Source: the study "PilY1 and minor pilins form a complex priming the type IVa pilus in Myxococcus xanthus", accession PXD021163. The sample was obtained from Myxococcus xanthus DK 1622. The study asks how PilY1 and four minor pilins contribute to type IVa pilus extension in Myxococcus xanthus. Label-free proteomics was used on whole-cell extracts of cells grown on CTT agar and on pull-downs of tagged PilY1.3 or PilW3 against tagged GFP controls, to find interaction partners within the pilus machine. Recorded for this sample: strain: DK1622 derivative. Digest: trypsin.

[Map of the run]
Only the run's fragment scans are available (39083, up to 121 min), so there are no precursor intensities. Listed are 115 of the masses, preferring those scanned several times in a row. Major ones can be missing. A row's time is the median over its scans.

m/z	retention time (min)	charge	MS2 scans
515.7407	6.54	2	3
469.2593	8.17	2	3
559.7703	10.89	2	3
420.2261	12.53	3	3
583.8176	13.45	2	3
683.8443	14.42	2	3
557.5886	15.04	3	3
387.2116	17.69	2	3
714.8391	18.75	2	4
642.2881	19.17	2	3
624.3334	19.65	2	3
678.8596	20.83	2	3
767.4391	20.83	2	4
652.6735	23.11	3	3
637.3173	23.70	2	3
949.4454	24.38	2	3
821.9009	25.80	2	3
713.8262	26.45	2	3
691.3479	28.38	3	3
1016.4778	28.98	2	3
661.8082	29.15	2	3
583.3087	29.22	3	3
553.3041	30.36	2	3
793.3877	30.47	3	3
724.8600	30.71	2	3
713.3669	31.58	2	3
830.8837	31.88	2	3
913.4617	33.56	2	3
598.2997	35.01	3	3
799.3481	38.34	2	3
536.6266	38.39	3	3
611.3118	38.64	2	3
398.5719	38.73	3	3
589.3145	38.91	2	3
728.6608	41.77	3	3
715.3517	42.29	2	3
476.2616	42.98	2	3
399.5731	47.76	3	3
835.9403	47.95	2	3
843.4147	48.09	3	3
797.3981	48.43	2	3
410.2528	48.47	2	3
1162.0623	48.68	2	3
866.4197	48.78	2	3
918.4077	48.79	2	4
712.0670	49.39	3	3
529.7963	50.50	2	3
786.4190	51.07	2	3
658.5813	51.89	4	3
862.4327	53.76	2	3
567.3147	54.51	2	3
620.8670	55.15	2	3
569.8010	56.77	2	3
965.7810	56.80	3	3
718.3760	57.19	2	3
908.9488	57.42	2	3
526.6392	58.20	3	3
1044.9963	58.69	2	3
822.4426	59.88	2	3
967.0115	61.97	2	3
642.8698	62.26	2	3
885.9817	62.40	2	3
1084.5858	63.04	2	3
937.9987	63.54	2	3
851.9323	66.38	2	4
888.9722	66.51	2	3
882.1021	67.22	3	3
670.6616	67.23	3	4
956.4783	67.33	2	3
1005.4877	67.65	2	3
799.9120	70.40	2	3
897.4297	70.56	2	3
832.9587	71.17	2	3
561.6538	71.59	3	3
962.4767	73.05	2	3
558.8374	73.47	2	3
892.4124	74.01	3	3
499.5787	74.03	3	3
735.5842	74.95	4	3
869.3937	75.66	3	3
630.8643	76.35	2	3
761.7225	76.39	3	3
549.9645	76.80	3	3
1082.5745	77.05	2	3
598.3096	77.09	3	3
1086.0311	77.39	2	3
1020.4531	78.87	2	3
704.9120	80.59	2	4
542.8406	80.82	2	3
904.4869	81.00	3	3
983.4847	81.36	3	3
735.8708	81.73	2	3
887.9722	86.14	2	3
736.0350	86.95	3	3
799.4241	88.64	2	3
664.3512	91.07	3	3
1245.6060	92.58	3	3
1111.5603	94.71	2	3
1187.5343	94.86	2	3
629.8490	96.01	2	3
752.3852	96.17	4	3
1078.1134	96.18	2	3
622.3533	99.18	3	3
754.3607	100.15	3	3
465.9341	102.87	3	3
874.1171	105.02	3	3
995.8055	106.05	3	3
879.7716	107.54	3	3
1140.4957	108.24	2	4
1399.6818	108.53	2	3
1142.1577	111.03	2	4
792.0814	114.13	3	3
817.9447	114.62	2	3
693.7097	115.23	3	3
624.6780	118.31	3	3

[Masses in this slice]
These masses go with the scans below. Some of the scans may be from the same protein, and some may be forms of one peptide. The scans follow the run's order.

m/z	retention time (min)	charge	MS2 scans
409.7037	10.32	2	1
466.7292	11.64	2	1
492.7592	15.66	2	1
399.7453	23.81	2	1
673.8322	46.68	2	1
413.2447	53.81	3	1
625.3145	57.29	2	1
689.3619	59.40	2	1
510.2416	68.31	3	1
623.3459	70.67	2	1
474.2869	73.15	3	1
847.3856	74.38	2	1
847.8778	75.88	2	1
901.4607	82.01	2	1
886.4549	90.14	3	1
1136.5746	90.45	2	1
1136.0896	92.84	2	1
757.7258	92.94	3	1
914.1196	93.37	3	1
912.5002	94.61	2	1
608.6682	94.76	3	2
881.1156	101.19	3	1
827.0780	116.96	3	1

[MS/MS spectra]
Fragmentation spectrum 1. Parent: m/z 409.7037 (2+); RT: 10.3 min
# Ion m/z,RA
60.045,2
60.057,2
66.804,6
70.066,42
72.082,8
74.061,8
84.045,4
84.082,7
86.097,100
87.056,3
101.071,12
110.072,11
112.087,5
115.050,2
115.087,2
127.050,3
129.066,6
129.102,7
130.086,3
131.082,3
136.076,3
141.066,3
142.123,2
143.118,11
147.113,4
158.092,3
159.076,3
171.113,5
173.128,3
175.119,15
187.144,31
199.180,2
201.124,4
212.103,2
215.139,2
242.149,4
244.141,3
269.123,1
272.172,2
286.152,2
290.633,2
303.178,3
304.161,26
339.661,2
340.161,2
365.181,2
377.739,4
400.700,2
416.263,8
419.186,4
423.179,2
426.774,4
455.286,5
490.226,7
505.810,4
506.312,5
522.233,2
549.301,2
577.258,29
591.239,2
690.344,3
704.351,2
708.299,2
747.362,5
Match: AGLSADER
Confidence: high, 99%
Could also be: none in contention
Marked peaks:
S immonium	60.045
E-H2O immonium	84.045
L/I immonium	86.097
a2	101.071
R-NH3 immonium	112.087
b2	129.066
internal-SA-CO	131.082
internal-SA-H2O	141.066
internal-GL-CO	143.118
y1-NH3	158.092
internal-SA	159.076
internal-GL	171.113
internal-LS-CO	173.128
y1	175.119
internal-LS	201.124
b3	242.149
y2-H2O	286.152
y2	304.161
y7-H2O^2+	365.181
parent-H2O^2+	400.700
y3	419.186
y4	490.226
y5	577.258
y6	690.344
y7	747.362

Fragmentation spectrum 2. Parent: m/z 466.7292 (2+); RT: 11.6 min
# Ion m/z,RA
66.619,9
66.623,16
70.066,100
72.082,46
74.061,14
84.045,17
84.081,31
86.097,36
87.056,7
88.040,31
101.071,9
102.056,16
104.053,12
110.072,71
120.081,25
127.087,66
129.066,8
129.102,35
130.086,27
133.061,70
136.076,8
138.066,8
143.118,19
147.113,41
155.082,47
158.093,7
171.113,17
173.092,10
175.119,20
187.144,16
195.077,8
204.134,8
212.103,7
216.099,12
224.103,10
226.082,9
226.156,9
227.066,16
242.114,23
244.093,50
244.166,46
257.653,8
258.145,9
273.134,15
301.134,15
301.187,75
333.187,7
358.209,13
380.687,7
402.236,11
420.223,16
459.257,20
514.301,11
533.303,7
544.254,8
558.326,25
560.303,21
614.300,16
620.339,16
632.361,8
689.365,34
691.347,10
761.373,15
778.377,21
Match: GPSMSATPGK
Confidence: high, 98%
Could also be: none in contention
Marked peaks:
P immonium	70.066
T immonium	74.061
K-NH3 immonium	84.081
M immonium	104.053
a2	127.087
y1-H2O	129.102
y1-NH3	130.086
y1	147.113
b2	155.082
y2	204.134
b3-H2O	224.103
b3	242.114
y3	301.187
y8-H2O^2+	380.687
y4	402.236
y6	560.303
y7	691.347
y8	778.377
Probable co-eluting peptide: NPTSLSGTR, 2+, precursor 466.74. Ions: y1 175.119, b2 212.103, y3 333.187, y4 420.223, y5 533.303, y6 620.339

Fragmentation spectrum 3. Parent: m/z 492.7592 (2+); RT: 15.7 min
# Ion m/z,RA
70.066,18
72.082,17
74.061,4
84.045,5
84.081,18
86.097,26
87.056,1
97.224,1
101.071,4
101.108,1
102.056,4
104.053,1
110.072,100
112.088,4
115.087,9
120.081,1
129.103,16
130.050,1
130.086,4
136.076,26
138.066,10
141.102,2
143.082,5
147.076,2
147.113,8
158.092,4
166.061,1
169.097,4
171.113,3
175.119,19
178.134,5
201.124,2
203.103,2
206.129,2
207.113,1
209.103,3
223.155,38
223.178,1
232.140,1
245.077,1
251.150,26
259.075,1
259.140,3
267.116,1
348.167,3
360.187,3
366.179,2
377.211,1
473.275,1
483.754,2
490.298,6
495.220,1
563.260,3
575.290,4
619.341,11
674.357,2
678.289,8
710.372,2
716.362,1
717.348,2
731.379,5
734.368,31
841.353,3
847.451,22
Match: HLDELTTR
Confidence: high, 99%
Could also be: none in contention
Marked peaks:
T immonium	74.061
E-H2O immonium	84.045
L/I immonium	86.097
E immonium	102.056
H immonium	110.072
R-NH3 immonium	112.088
y1-NH3	158.092
y1	175.119
internal-TT	203.103
a2	223.155
internal-DE	245.077
b2	251.150
y2-NH3	259.140
b3-H2O	348.167
y3-NH3	360.187
b3	366.179
y3	377.211
y4-NH3	473.275
parent-H2O^2+	483.754
y4	490.298
b4	495.220
y5	619.341
y6-H2O	716.362
y6-NH3	717.348
y6	734.368
y7	847.451

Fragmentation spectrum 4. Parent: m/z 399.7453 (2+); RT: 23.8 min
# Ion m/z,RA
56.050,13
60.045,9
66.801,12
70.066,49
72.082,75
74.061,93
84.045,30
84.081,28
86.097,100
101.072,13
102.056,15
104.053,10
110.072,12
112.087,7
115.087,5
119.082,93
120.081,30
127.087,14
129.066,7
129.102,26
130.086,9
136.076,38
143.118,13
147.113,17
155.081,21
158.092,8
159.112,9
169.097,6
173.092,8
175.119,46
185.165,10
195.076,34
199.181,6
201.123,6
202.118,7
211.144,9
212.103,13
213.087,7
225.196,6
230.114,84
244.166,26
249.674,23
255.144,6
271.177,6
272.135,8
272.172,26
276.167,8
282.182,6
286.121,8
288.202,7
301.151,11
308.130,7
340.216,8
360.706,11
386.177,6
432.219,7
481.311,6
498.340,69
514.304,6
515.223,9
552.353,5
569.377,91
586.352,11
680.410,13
Match: TQAPLIR
Confidence: high, 98%
Could also be: none in contention
Marked peaks:
P immonium	70.066
a1	74.061
Q-NH3 immonium	84.045
L/I immonium	86.097
Q immonium	101.072
R-NH3 immonium	112.087
y1-NH3	158.092
internal-AP	169.097
y1	175.119
a2	202.118
internal-PL	211.144
b2-H2O	212.103
b2-NH3	213.087
b2	230.114
y4^2+	249.674
y2-NH3	271.177
internal-APL	282.182
y2	288.202
b3	301.151
y4-NH3	481.311
y4	498.340
y5-NH3	552.353
y5	569.377
y6-NH3	680.410

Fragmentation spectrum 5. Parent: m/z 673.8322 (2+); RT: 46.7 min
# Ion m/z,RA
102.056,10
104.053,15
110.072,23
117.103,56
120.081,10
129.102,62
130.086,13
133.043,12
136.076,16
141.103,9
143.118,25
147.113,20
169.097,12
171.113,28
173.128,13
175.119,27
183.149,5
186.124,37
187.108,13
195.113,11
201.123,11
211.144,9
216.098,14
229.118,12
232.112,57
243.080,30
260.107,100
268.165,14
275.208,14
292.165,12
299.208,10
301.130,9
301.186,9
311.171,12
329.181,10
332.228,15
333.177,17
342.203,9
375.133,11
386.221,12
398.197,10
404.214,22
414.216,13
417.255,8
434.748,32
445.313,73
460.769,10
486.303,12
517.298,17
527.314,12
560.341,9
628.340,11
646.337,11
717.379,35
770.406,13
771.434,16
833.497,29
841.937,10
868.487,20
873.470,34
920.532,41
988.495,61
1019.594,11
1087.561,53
Match: VC(cam)VDGVAEIAGEK
Confidence: high, 99%
Could also be: none in contention
Marked peaks:
E immonium	102.056
y1-H2O	129.102
y1-NH3	130.086
C(cam) immonium	133.043
y1	147.113
a2	232.112
b2	260.107
y3	333.177
internal-C(cam)VD	375.133
y4	404.214
y5	517.298
y6	646.337
y7	717.379
y9	873.470
y10	988.495
y11	1087.561

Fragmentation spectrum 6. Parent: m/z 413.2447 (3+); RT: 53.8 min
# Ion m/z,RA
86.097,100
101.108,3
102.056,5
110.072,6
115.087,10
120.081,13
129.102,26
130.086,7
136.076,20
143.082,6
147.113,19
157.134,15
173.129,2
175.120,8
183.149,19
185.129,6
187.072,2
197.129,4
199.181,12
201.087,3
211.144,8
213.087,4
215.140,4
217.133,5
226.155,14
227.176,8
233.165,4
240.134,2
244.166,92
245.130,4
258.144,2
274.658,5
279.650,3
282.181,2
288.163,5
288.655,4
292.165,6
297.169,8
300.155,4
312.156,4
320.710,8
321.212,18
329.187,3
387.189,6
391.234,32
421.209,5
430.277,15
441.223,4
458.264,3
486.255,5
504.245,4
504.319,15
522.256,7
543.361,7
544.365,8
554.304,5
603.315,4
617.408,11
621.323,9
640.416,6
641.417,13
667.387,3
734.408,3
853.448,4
Match: YKETVLIFPK
Confidence: high, 99%
Could also be: none in contention
Marked peaks:
L/I immonium	86.097
K immonium	101.108
E immonium	102.056
F immonium	120.081
y1-H2O	129.102
y1-NH3	130.086
Y immonium	136.076
y1	147.113
internal-LI-CO	199.181
internal-FP-CO	217.133
y2-H2O	226.155
internal-LI	227.176
internal-KE-H2O	240.134
y2	244.166
internal-FP	245.130
internal-KE	258.144
b2	292.165
y3	391.234
b3	421.209
internal-KETV	458.264
b4-H2O	504.245
y4	504.319
b4	522.256
b5-H2O	603.315
y5	617.408
b5	621.323
b6	734.408
Probable co-eluting peptide: ALPLALAR, 2+, precursor 412.77. Ions: y1 175.120, b2 185.129, b3 282.181, y4 430.277, y5 543.361, y6 640.416

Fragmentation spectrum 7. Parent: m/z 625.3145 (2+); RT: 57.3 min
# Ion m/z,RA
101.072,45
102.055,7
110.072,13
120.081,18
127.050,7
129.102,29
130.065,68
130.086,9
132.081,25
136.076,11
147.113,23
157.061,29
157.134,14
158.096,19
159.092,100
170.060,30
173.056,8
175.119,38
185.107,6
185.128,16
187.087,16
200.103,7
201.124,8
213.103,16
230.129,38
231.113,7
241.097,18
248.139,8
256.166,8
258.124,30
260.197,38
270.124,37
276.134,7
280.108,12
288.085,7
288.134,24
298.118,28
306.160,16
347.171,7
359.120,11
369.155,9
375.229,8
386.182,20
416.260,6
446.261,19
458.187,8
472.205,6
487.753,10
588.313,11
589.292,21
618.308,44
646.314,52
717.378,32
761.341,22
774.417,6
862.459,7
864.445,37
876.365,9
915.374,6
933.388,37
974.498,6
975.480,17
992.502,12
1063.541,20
Match: WAQFVGDADLK
Confidence: high, 99%
Could also be: none in contention
Marked peaks:
Q immonium	101.072
F immonium	120.081
y1-H2O	129.102
y1-NH3	130.086
y1	147.113
W immonium	159.092
a2	230.129
b2	258.124
y2	260.197
internal-AQF	347.171
internal-GDAD	359.120
b3-NH3	369.155
b3	386.182
y4	446.261
y9-H2O^2+	487.753
y6	618.308
y7	717.378
y8	864.445
y9-H2O	974.498
y9-NH3	975.480
y9	992.502
y10	1063.541

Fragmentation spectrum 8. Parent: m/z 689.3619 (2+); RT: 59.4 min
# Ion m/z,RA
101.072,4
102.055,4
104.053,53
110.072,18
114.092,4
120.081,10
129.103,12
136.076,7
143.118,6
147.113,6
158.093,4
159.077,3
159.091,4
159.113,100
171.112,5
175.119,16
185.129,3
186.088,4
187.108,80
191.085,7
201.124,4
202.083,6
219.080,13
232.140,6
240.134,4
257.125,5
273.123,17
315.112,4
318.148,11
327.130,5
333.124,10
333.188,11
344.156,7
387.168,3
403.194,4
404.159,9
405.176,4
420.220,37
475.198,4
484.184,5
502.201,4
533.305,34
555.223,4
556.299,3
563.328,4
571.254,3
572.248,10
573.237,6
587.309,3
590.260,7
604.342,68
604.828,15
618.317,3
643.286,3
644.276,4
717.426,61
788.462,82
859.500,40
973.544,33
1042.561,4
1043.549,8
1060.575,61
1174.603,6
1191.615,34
Match: SVMSNAALALSTGR
Confidence: high, 99%
Could also be: none in contention
Marked peaks:
M immonium	104.053
y1-NH3	158.093
internal-TG	159.077
a2	159.113
y1	175.119
internal-AL	185.129
internal-NA	186.088
b2	187.108
internal-MS-CO	191.085
internal-LS	201.124
internal-SN	202.083
internal-MS	219.080
y2	232.140
internal-NAA	257.125
internal-MSN-H2O	315.112
b3	318.148
internal-MSN	333.124
y3	333.188
internal-SNAA	344.156
b4-H2O	387.168
y4-NH3	403.194
internal-MSNA	404.159
b4	405.176
y4	420.220
b5-NH3	502.201
y5	533.305
b6-H2O	572.248
b6-NH3	573.237
y6-NH3	587.309
b6	590.260
y6	604.342
b7-H2O	643.286
b7-NH3	644.276
y7	717.426
y8	788.462
y9	859.500
y10	973.544
y11-H2O	1042.561
y11-NH3	1043.549
y11	1060.575
y12	1191.615

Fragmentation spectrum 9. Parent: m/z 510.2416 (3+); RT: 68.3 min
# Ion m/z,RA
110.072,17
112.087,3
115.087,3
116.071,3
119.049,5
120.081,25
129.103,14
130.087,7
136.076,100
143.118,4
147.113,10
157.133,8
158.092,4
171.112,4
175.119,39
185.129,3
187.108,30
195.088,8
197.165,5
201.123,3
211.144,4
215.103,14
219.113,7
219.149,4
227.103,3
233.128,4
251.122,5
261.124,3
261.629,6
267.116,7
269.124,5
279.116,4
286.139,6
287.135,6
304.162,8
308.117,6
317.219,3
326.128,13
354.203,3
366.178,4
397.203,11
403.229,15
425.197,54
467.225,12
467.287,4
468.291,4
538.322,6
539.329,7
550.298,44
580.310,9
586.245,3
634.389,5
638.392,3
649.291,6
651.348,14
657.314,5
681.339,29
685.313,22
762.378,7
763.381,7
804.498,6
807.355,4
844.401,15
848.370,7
Match: HGMVPYYMFVER
Confidence: high, 99%
Could also be: none in contention
Marked peaks:
H immonium	110.072
R-NH3 immonium	112.087
F immonium	120.081
Y immonium	136.076
y1-NH3	158.092
y1	175.119
b2	195.088
internal-PY-CO	233.128
internal-MF-CO	251.122
internal-PY	261.124
b5^2+	261.629
internal-MF	279.116
y2-NH3	287.135
y2	304.162
b3-H2O	308.117
b3	326.128
a4	397.203
y3	403.229
b4	425.197
y4	550.298
a6	657.314
y5	681.339
b6	685.313
y6	844.401
b7	848.370

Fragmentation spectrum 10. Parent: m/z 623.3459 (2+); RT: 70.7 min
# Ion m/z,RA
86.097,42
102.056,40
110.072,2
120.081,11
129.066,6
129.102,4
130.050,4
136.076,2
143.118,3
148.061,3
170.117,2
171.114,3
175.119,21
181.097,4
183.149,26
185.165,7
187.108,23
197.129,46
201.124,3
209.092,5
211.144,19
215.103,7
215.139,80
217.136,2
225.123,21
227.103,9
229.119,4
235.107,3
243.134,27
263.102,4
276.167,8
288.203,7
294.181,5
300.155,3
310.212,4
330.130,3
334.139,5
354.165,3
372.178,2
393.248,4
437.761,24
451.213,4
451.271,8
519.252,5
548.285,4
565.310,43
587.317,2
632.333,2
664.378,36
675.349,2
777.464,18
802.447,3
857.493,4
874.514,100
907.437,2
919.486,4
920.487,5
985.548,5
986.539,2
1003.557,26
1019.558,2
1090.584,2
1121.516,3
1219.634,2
Match: EIEPLVNYIR
Confidence: high, 99%
Could also be: none in contention
Marked peaks:
L/I immonium	86.097
a1	102.056
Y immonium	136.076
y1	175.119
internal-PL-CO	183.149
internal-EP-H2O	209.092
internal-PL	211.144
a2	215.139
b2-H2O	225.123
internal-EP	227.103
b2	243.134
y2	288.203
internal-PLV	310.212
b3-H2O	354.165
b3	372.178
y7^2+	437.761
y3	451.271
y4-NH3	548.285
y4	565.310
internal-PLVNY	587.317
y5	664.378
y6	777.464
y7-NH3	857.493
y7	874.514
y8-H2O	985.548
y8-NH3	986.539
y8	1003.557

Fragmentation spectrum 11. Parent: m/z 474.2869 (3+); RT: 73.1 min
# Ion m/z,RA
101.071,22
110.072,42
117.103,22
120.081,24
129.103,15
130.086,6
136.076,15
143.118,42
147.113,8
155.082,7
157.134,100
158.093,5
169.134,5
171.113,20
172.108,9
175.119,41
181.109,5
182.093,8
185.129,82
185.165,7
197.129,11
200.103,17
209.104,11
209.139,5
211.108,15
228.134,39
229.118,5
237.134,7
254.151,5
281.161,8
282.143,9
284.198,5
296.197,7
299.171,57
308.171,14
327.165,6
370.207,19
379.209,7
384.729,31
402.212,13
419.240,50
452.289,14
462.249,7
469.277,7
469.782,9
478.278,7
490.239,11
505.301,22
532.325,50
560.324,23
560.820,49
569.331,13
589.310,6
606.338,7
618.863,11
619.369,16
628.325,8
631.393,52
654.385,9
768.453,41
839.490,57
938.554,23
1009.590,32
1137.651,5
Match: LAVQAVAHVLPFR
Confidence: high, 99%
Could also be: none in contention
Marked peaks:
Q immonium	101.071
H immonium	110.072
F immonium	120.081
internal-AV-CO	143.118
a2	157.134
y1-NH3	158.093
internal-AV	171.113
internal-QA-CO	172.108
y1	175.119
internal-AH-CO	181.109
b2	185.129
internal-QA	200.103
internal-AH	209.104
internal-HV-CO	209.139
internal-VQ	228.134
internal-HV	237.134
b3	284.198
internal-AVQ	299.171
internal-VAH	308.171
internal-AVQA	370.207
internal-AVAH	379.209
y6^2+	384.729
y3-NH3	402.212
y3	419.240
y8^2+	469.782
y9^2+	505.301
y4	532.325
y10-NH3^2+	560.820
y10^2+	569.331
y11^2+	618.863
y11^2+ M+1	619.369
y5	631.393
y12^2+	654.385
y6	768.453
y7	839.490
y8	938.554
y9	1009.590
y10	1137.651

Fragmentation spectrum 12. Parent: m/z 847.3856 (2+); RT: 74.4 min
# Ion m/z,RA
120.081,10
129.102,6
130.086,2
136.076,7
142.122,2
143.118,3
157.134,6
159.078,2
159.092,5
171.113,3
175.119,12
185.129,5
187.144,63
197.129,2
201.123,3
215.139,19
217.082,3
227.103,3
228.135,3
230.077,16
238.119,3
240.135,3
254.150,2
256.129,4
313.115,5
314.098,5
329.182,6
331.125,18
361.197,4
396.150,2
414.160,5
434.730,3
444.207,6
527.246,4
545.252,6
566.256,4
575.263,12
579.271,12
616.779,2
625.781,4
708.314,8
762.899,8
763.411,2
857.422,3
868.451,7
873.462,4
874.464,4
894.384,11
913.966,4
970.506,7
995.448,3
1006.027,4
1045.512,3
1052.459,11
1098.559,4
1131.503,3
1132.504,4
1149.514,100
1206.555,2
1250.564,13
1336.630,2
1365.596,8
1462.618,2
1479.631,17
Match: TINDTPGTWESMWR
Confidence: high, 99%
Could also be: none in contention
Marked peaks:
internal-GT	159.078
W immonium	159.092
y1	175.119
a2	187.144
b2-H2O	197.129
b2	215.139
internal-DT	217.082
internal-IN	228.135
internal-ND	230.077
internal-TPG-H2O	238.119
internal-TPG	256.129
internal-NDT-H2O	313.115
b3	329.182
internal-NDT	331.125
y2	361.197
b4	444.207
b5-H2O	527.246
b5	545.252
y9-H2O^2+	566.256
y9^2+	575.263
y4	579.271
y10-H2O^2+	616.779
y10^2+	625.781
y5	708.314
y6	894.384
y7	995.448
y8	1052.459
y9-H2O	1131.503
y9-NH3	1132.504
y9	1149.514
y10	1250.564
y11	1365.596
y12-NH3	1462.618
y12	1479.631

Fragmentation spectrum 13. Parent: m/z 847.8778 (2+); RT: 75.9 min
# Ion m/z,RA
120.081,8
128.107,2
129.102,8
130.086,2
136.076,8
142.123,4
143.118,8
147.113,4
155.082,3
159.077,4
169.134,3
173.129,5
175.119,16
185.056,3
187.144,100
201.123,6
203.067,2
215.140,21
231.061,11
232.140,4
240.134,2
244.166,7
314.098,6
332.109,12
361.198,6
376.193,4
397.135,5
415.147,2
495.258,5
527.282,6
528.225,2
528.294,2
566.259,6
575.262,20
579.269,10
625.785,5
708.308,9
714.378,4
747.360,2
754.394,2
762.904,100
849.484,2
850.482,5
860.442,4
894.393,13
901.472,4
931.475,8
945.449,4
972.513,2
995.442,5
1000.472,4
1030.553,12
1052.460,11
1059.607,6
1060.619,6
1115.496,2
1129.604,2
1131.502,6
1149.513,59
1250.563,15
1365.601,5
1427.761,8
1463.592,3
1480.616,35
Relative to scan 12, this peptide measures about 0.98 Da heavier. Recurring here: that scan's y6, y7, y8, y9, y9^2+, y10, y10^2+ and y11. Shifted by that mass: that scan's y12 to 1480.616.
Match: TIN(deam)DTPGTWESMWR
Confidence: high, 99%
Could also be: none in contention
Marked peaks:
internal-PG	155.082
internal-GT	159.077
y1	175.119
a2	187.144
internal-N(deam)D-CO	203.067
b2	215.140
internal-N(deam)D	231.061
internal-N(deam)DT-H2O	314.098
internal-N(deam)DT	332.109
y2	361.198
b5-H2O	528.225
y9-H2O^2+	566.259
y9^2+	575.262
y4	579.269
y10^2+	625.785
y5	708.308
y6	894.393
y7	995.442
y8	1052.460
y9-H2O	1131.502
y9	1149.513
y10	1250.563
y11	1365.601
y12-NH3	1463.592
y12	1480.616

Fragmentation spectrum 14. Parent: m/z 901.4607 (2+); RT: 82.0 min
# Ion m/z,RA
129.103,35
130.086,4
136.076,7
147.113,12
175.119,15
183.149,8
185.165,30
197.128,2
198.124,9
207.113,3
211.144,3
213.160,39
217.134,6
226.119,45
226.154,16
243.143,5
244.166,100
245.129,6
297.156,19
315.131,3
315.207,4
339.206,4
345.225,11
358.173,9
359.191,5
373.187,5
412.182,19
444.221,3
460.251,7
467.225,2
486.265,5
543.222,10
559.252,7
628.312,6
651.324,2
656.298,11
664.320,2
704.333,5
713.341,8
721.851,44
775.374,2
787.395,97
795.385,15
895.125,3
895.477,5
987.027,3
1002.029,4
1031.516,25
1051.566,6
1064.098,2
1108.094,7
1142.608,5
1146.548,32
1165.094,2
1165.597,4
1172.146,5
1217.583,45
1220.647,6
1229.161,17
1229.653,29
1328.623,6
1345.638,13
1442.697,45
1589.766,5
Match: LVFPQADMLPTEDVAR
Confidence: high, 99%
Could also be: none in contention
Marked peaks:
y1	175.119
internal-LP-CO	183.149
a2	185.165
internal-PQ-CO	198.124
internal-LP	211.144
b2	213.160
internal-FP-CO	217.134
internal-PQ	226.119
internal-FP	245.129
internal-PQA	297.156
internal-QAD	315.131
y3	345.225
internal-FPQ	373.187
internal-PQAD	412.182
internal-FPQA	444.221
y4	460.251
internal-PQADM	543.222
y12-H2O^2+	664.320
y13-NH3^2+	713.341
y13^2+	721.851
y7	787.395
y14^2+	795.385
y9	1031.516
y10	1146.548
y11	1217.583
y12-NH3	1328.623
y12	1345.638
y13	1442.697
y14	1589.766

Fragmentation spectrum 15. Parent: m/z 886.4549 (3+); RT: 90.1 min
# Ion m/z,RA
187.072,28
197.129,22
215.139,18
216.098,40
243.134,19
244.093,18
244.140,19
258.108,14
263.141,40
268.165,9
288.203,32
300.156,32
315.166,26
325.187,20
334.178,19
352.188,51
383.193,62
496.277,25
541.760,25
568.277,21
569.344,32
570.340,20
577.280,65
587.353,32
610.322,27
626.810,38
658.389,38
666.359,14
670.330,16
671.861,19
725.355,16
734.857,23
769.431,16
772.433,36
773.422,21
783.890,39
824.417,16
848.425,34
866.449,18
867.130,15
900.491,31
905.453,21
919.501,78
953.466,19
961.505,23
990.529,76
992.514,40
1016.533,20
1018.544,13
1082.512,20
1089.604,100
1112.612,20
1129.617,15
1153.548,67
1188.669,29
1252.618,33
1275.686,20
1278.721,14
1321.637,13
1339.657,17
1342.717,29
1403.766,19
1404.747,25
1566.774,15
Match: AHPEVTNVLFTGGDPMIM(ox)TEAVLAK
Confidence: very low, 35%
Could also be: AHPEVTNVLFTGGDPM(ox)IMTEAVLAK (very low, 15%); other (low, 50%)
Too few site-determining ions to place the modification firmly.
Marked peaks for the first candidate:
y9^2+	496.277
y11^2+	610.322
b8	848.425
y17^2+	905.453
b9	961.505

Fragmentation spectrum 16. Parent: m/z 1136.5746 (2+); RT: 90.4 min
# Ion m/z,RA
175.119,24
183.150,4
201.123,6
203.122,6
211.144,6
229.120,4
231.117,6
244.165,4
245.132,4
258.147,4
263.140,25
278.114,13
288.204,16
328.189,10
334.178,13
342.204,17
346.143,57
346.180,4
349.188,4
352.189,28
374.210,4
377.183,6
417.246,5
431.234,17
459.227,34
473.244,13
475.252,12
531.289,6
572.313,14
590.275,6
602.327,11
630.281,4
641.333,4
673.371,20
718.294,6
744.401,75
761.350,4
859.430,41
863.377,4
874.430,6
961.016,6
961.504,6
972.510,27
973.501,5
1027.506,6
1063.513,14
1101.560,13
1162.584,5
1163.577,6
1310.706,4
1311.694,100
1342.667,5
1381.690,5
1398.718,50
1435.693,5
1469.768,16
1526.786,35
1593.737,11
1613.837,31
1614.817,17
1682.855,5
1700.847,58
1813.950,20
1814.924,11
Match: MVDLLSSGASPLELN(deam)AAANEIR
Confidence: high, 99%
Could also be: none in contention
Marked peaks:
y1	175.119
internal-PL-CO	183.150
internal-LS	201.123
a2	203.122
internal-PL	211.144
internal-DL	229.120
b2	231.117
y2	288.204
internal-VDL	328.189
internal-DLL	342.204
b3	346.143
y3	417.246
a4	431.234
b4	459.227
y4	531.289
b5	572.313
y5	602.327
b6-H2O	641.333
y6	673.371
y7	744.401
y8	859.430
b9	874.430
y9	972.510
y10	1101.560
y12	1311.694
y13-NH3	1381.690
y13	1398.718
y14	1469.768
y15	1526.786
y16	1613.837
y17-H2O	1682.855
y17	1700.847
y18	1813.950

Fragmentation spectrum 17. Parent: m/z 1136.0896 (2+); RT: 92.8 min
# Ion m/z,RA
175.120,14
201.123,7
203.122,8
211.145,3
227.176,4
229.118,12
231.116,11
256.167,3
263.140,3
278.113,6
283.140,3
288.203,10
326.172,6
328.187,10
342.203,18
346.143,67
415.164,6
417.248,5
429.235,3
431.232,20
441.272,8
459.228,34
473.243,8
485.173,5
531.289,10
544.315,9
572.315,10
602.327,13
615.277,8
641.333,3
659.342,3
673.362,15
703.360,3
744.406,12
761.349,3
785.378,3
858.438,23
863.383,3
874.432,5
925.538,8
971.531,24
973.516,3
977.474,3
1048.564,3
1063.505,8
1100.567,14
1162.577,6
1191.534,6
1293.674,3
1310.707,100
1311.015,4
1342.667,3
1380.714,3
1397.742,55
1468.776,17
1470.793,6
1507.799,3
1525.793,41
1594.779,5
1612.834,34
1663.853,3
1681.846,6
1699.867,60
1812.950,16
Relative to scan 16, the neutral mass is about 0.97 Da lighter. Recurring here: scan 16's b9, y1, y2, y3, y4, y5, y6 and y7. Moved by the same mass: scan 16's y9 to 971.531, y10 to 1100.567, y12 to 1310.707, y13 to 1397.742, y14 to 1468.776.
Match: MVDLLSSGASPLELNAAANEIR
Confidence: high, 99%
Could also be: none in contention
Marked peaks:
y1	175.120
internal-LS	201.123
a2	203.122
internal-PL	211.145
internal-LL	227.176
internal-DL	229.118
b2	231.116
y2	288.203
internal-VDL	328.187
internal-DLL	342.203
b3	346.143
y3	417.248
internal-DLLS	429.235
a4	431.232
internal-VDLL	441.272
b4	459.228
y4	531.289
a5	544.315
b5	572.315
y5	602.327
b6-H2O	641.333
b6	659.342
y6	673.362
y7	744.406
b8-H2O	785.378
y8	858.438
b9	874.432
y9	971.531
y10	1100.567
y12-NH3	1293.674
y12	1310.707
y13-NH3	1380.714
y13	1397.742
y14	1468.776
y15-H2O	1507.799
y15	1525.793
y16	1612.834
y17-H2O	1681.846
y17	1699.867
y18	1812.950

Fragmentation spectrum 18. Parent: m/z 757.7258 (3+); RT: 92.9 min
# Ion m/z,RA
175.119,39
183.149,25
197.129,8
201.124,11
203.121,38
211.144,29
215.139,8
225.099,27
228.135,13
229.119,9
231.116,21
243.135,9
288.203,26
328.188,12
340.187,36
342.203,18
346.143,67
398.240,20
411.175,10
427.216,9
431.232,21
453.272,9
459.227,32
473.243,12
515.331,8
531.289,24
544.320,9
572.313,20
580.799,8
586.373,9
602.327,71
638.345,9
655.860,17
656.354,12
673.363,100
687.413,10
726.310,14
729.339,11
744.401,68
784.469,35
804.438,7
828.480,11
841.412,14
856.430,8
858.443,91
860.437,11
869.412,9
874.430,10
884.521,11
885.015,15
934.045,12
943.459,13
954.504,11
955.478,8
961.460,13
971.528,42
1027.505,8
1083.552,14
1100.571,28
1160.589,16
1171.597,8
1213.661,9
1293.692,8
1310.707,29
Same neutral mass as scan 17, at another charge and at about the same time. The peaks in common include that scan's y4, y5, y6, y7, y8, y9, y10 and y12.
Match: MVDLLSSGASPLELNAAANEIR
Confidence: high, 99%
Could also be: none in contention
Marked peaks:
y1	175.119
internal-PL-CO	183.149
internal-LS	201.124
a2	203.121
internal-PL	211.144
internal-LE-CO	215.139
internal-LN	228.135
internal-DL	229.119
b2	231.116
internal-LE	243.135
y2	288.203
internal-VDL	328.188
internal-PLE	340.187
internal-DLL	342.203
b3	346.143
internal-SPLE	427.216
a4	431.232
internal-PLEL	453.272
b4	459.227
y4	531.289
a5	544.320
b5	572.313
y5	602.327
y12^2+	655.860
y6	673.363
y7	744.401
y8-NH3	841.412
b9-H2O	856.430
y8	858.443
b9	874.430
b10-H2O	943.459
y9-NH3	954.504
b10	961.460
y9	971.528
y10-NH3	1083.552
y10	1100.571
b12	1171.597
y11	1213.661
y12-NH3	1293.692
y12	1310.707
Probable co-eluting peptide: SHWSLDPEVVFLNHGSFGAC(cam)PTAVLQR, 4+, precursor 756.87. Ions: b2 225.099, b3 411.175, y4 515.331, y6 687.413, y7 784.469

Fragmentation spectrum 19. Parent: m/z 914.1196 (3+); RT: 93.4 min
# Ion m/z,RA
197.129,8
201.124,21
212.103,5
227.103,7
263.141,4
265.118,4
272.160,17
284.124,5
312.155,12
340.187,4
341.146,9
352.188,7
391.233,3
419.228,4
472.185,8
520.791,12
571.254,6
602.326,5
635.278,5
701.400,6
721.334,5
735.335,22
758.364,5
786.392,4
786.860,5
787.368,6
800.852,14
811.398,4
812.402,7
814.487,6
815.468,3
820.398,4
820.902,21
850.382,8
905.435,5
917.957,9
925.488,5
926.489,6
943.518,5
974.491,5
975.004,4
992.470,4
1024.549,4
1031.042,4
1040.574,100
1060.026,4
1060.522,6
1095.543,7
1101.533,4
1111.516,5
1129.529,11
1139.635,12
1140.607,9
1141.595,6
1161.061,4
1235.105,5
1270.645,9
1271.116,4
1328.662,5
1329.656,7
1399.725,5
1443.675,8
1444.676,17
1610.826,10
Match: SLAFMAHFSHPNEMVPEIVQEAVR at M+1
Confidence: high, 99%
Could also be: none in contention
Marked peaks:
internal-VP	197.129
b2	201.124
internal-PN	212.103
internal-PE	227.103
b3	272.160
internal-PEI	340.187
internal-PNE	341.146
a4	391.233
b4	419.228
internal-PNEM	472.185
y9^2+	520.791
internal-PNEMV	571.254
y5	602.326
y6	701.400
b13^2+	735.335
b7	758.364
b14^2+	800.852
y7	814.487
b15^2+	850.382
b8	905.435
y16^2+	917.957
y8-NH3	926.489
y8	943.518
b9	992.470
y9	1040.574
y18^2+	1060.026
b19-H2O^2+	1060.522
y19^2+	1095.543
a10	1101.533
b10-H2O	1111.516
b10	1129.529
y10	1139.635
y20^2+	1161.061
y12	1399.725
y14	1610.826

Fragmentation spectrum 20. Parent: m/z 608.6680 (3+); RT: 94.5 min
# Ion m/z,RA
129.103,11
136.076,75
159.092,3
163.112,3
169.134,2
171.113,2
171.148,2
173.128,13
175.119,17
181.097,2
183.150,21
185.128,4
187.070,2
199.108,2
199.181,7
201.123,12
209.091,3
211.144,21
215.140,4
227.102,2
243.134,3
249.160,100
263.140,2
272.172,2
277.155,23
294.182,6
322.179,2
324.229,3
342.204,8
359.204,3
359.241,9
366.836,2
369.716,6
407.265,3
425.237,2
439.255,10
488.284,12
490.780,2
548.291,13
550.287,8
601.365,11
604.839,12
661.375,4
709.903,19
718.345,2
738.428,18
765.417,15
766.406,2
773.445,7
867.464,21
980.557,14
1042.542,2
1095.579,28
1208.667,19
Match: YIEPLLDIEHLEAIR
Confidence: high, 99%
Could also be: none in contention
Marked peaks:
Y immonium	136.076
y1	175.119
internal-PL-CO	183.150
internal-AI	185.128
internal-EP-CO	199.108
internal-EP-H2O	209.091
internal-PL	211.144
internal-IE-CO	215.140
internal-EP	227.102
internal-IE	243.134
a2	249.160
b2	277.155
internal-PLL	324.229
internal-LLD	342.204
y3	359.241
y6^2+	369.716
y7-H2O^2+	425.237
internal-PLLD	439.255
y4	488.284
y8^2+	490.780
y9^2+	548.291
y5	601.365
y10^2+	604.839
y11^2+	661.375
y12^2+	709.903
y6	738.428
y13-H2O^2+	765.417
y7	867.464
y8	980.557
y9	1095.579
y10	1208.667

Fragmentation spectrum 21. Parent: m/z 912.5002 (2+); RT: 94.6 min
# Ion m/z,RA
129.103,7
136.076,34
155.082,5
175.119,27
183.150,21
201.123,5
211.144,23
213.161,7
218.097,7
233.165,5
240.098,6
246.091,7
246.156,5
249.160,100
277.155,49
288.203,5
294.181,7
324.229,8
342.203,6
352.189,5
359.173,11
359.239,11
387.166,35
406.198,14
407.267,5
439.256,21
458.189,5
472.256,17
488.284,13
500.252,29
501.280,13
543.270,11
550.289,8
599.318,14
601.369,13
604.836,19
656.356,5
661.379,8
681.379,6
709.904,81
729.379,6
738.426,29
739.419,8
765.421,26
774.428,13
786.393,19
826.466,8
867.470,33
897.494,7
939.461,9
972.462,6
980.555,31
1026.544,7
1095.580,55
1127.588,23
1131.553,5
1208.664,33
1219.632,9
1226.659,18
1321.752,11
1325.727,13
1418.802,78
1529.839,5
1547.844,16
Same neutral mass as scan 20, in a different charge state and at about the same time. Recurring here: that scan's y6, y7, y8, y9, y10, y10^2+, y11^2+ and y12^2+.
Match: YIEPLLDIEHLEAIR
Confidence: high, 99%
Could also be: none in contention
Marked peaks:
Y immonium	136.076
y1	175.119
internal-PL-CO	183.150
internal-PL	211.144
a2	249.160
b2	277.155
y2	288.203
internal-PLL	324.229
internal-LLD	342.203
y3	359.239
b3	406.198
internal-PLLD	439.256
y4	488.284
y5	601.369
y10^2+	604.836
y11^2+	661.379
internal-PLLDIE	681.379
y12^2+	709.904
y6	738.426
y13-H2O^2+	765.421
y13^2+	774.428
y7	867.470
y8	980.555
y9	1095.580
y10	1208.664
y11	1321.752
y12	1418.802
y13-H2O	1529.839
y13	1547.844

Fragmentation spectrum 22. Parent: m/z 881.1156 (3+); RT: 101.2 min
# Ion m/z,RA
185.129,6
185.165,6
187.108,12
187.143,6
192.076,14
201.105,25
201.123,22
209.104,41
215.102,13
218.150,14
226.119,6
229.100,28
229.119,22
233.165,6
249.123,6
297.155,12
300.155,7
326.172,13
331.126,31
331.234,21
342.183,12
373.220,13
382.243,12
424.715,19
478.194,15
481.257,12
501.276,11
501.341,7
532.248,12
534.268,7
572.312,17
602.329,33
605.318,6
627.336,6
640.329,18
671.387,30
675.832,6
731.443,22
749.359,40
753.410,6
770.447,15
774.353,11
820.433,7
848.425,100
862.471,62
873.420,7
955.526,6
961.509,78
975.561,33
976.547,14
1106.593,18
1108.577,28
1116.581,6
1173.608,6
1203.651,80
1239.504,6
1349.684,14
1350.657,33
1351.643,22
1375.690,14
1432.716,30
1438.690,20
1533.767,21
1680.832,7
Match: AHPEVTNVLFTGGDPMIMTEAVLAK
Confidence: high, 99%
Could also be: none in contention
Marked peaks:
internal-LA	185.129
internal-PM-CO	201.105
y2-NH3	201.123
b2	209.104
y2	218.150
internal-PM	229.100
internal-EV	229.119
internal-FT	249.123
internal-EAV	300.155
internal-PEV	326.172
internal-TGGD	331.126
y3	331.234
internal-PMI	342.183
b8^2+	424.715
b9^2+	481.257
y5	501.341
b5	534.268
y11^2+	602.329
b11^2+	605.318
internal-PEVTNV	640.329
b7	749.359
a8	820.433
b8	848.425
y8	862.471
b9	961.509
y9	975.561
y10	1106.593
b10	1108.577
y11	1203.651
y13	1375.690
y14	1432.716
b14	1438.690
y15	1533.767
y16	1680.832

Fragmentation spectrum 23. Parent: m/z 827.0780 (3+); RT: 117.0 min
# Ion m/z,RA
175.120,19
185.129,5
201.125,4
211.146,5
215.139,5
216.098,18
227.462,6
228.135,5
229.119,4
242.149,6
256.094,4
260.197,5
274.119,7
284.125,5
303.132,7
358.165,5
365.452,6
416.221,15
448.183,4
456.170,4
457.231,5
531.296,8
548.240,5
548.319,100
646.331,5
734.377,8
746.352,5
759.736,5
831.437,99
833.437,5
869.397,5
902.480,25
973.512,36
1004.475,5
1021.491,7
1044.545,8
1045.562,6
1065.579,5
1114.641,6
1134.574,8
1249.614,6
Match: TNSYVVDELIDWAAAPADPIYR
Confidence: high, 99%
Could also be: none in contention
Marked peaks:
y1	175.120
internal-ID-CO	201.125
internal-PI	211.146
b2	216.098
internal-ID	229.119
internal-PAD	284.125
b3	303.132
internal-DEL	358.165
y7^2+	416.221
b4-H2O	448.183
internal-VDEL	457.231
y4-NH3	531.296
b5-NH3	548.240
y4	548.319
b6-H2O	646.331
y6	734.377
y7	831.437
y8	902.480
y9	973.512
b9-NH3	1004.475
b9	1021.491
y10	1044.545
b10	1134.574
b11	1249.614

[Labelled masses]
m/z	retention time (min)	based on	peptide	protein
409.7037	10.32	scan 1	AGLSADER	Radical SAM core domain-containing protein (Q1CYY1)
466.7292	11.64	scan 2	GPSMSATPGK	Radical SAM core domain-containing protein (Q1CYY1)
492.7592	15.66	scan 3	HLDELTTR	Radical SAM core domain-containing protein (Q1CYY1)
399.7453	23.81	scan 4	TQAPLIR	Radical SAM core domain-containing protein (Q1CYY1)
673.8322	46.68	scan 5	VC(cam)VDGVAEIAGEK	Radical SAM core domain-containing protein (Q1CYY1)
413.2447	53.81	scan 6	YKETVLIFPK	Radical SAM core domain-containing protein (Q1CYY1)
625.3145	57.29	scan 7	WAQFVGDADLK	Radical SAM core domain-containing protein (Q1CYY1)
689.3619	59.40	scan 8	SVMSNAALALSTGR	Radical SAM core domain-containing protein (Q1CYY1)
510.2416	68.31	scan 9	HGMVPYYMFVER	Radical SAM core domain-containing protein (Q1CYY1)
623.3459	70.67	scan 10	EIEPLVNYIR	Radical SAM core domain-containing protein (Q1CYY1)
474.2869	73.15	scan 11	LAVQAVAHVLPFR	Radical SAM core domain-containing protein (Q1CYY1)
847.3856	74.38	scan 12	TINDTPGTWESMWR	Radical SAM core domain-containing protein (Q1CYY1)
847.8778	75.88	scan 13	TIN(deam)DTPGTWESMWR	Radical SAM core domain-containing protein (Q1CYY1)
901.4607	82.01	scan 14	LVFPQADMLPTEDVAR	Radical SAM core domain-containing protein (Q1CYY1)
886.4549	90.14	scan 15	AHPEVTNVLFTGGDPMIM(ox)TEAVLAK (only a guess)	Radical SAM core domain-containing protein (Q1CYY1), if the peptide is right
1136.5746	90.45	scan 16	MVDLLSSGASPLELN(deam)AAANEIR	Radical SAM core domain-containing protein (Q1CYY1)
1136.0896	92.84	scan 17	MVDLLSSGASPLELNAAANEIR	Radical SAM core domain-containing protein (Q1CYY1)
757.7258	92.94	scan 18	MVDLLSSGASPLELNAAANEIR	Radical SAM core domain-containing protein (Q1CYY1)
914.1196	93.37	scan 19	SLAFMAHFSHPNEMVPEIVQEAVR at M+1	Radical SAM core domain-containing protein (Q1CYY1)
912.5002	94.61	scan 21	YIEPLLDIEHLEAIR	Radical SAM core domain-containing protein (Q1CYY1)
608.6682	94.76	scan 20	YIEPLLDIEHLEAIR	Radical SAM core domain-containing protein (Q1CYY1)
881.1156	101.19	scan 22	AHPEVTNVLFTGGDPMIMTEAVLAK	Radical SAM core domain-containing protein (Q1CYY1)
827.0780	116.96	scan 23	TNSYVVDELIDWAAAPADPIYR	Radical SAM core domain-containing protein (Q1CYY1)

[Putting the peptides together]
- Scans 1, 2, 3, 4, 5, 6, 7, 8, 9, 10, 11, 12, 13, 14, 16, 17, 18, 19, 20, 21, 22 and 23: 18 peptides of Radical SAM core domain-containing protein (MXAN_6263, Q1CYY1). These scans cover residues 2-15, 24-112, 143-152, 167-177, 182-231, 266-289, 300-320, 325-336 and 371-393 of its 442 residues. Scan 15 may belong here too.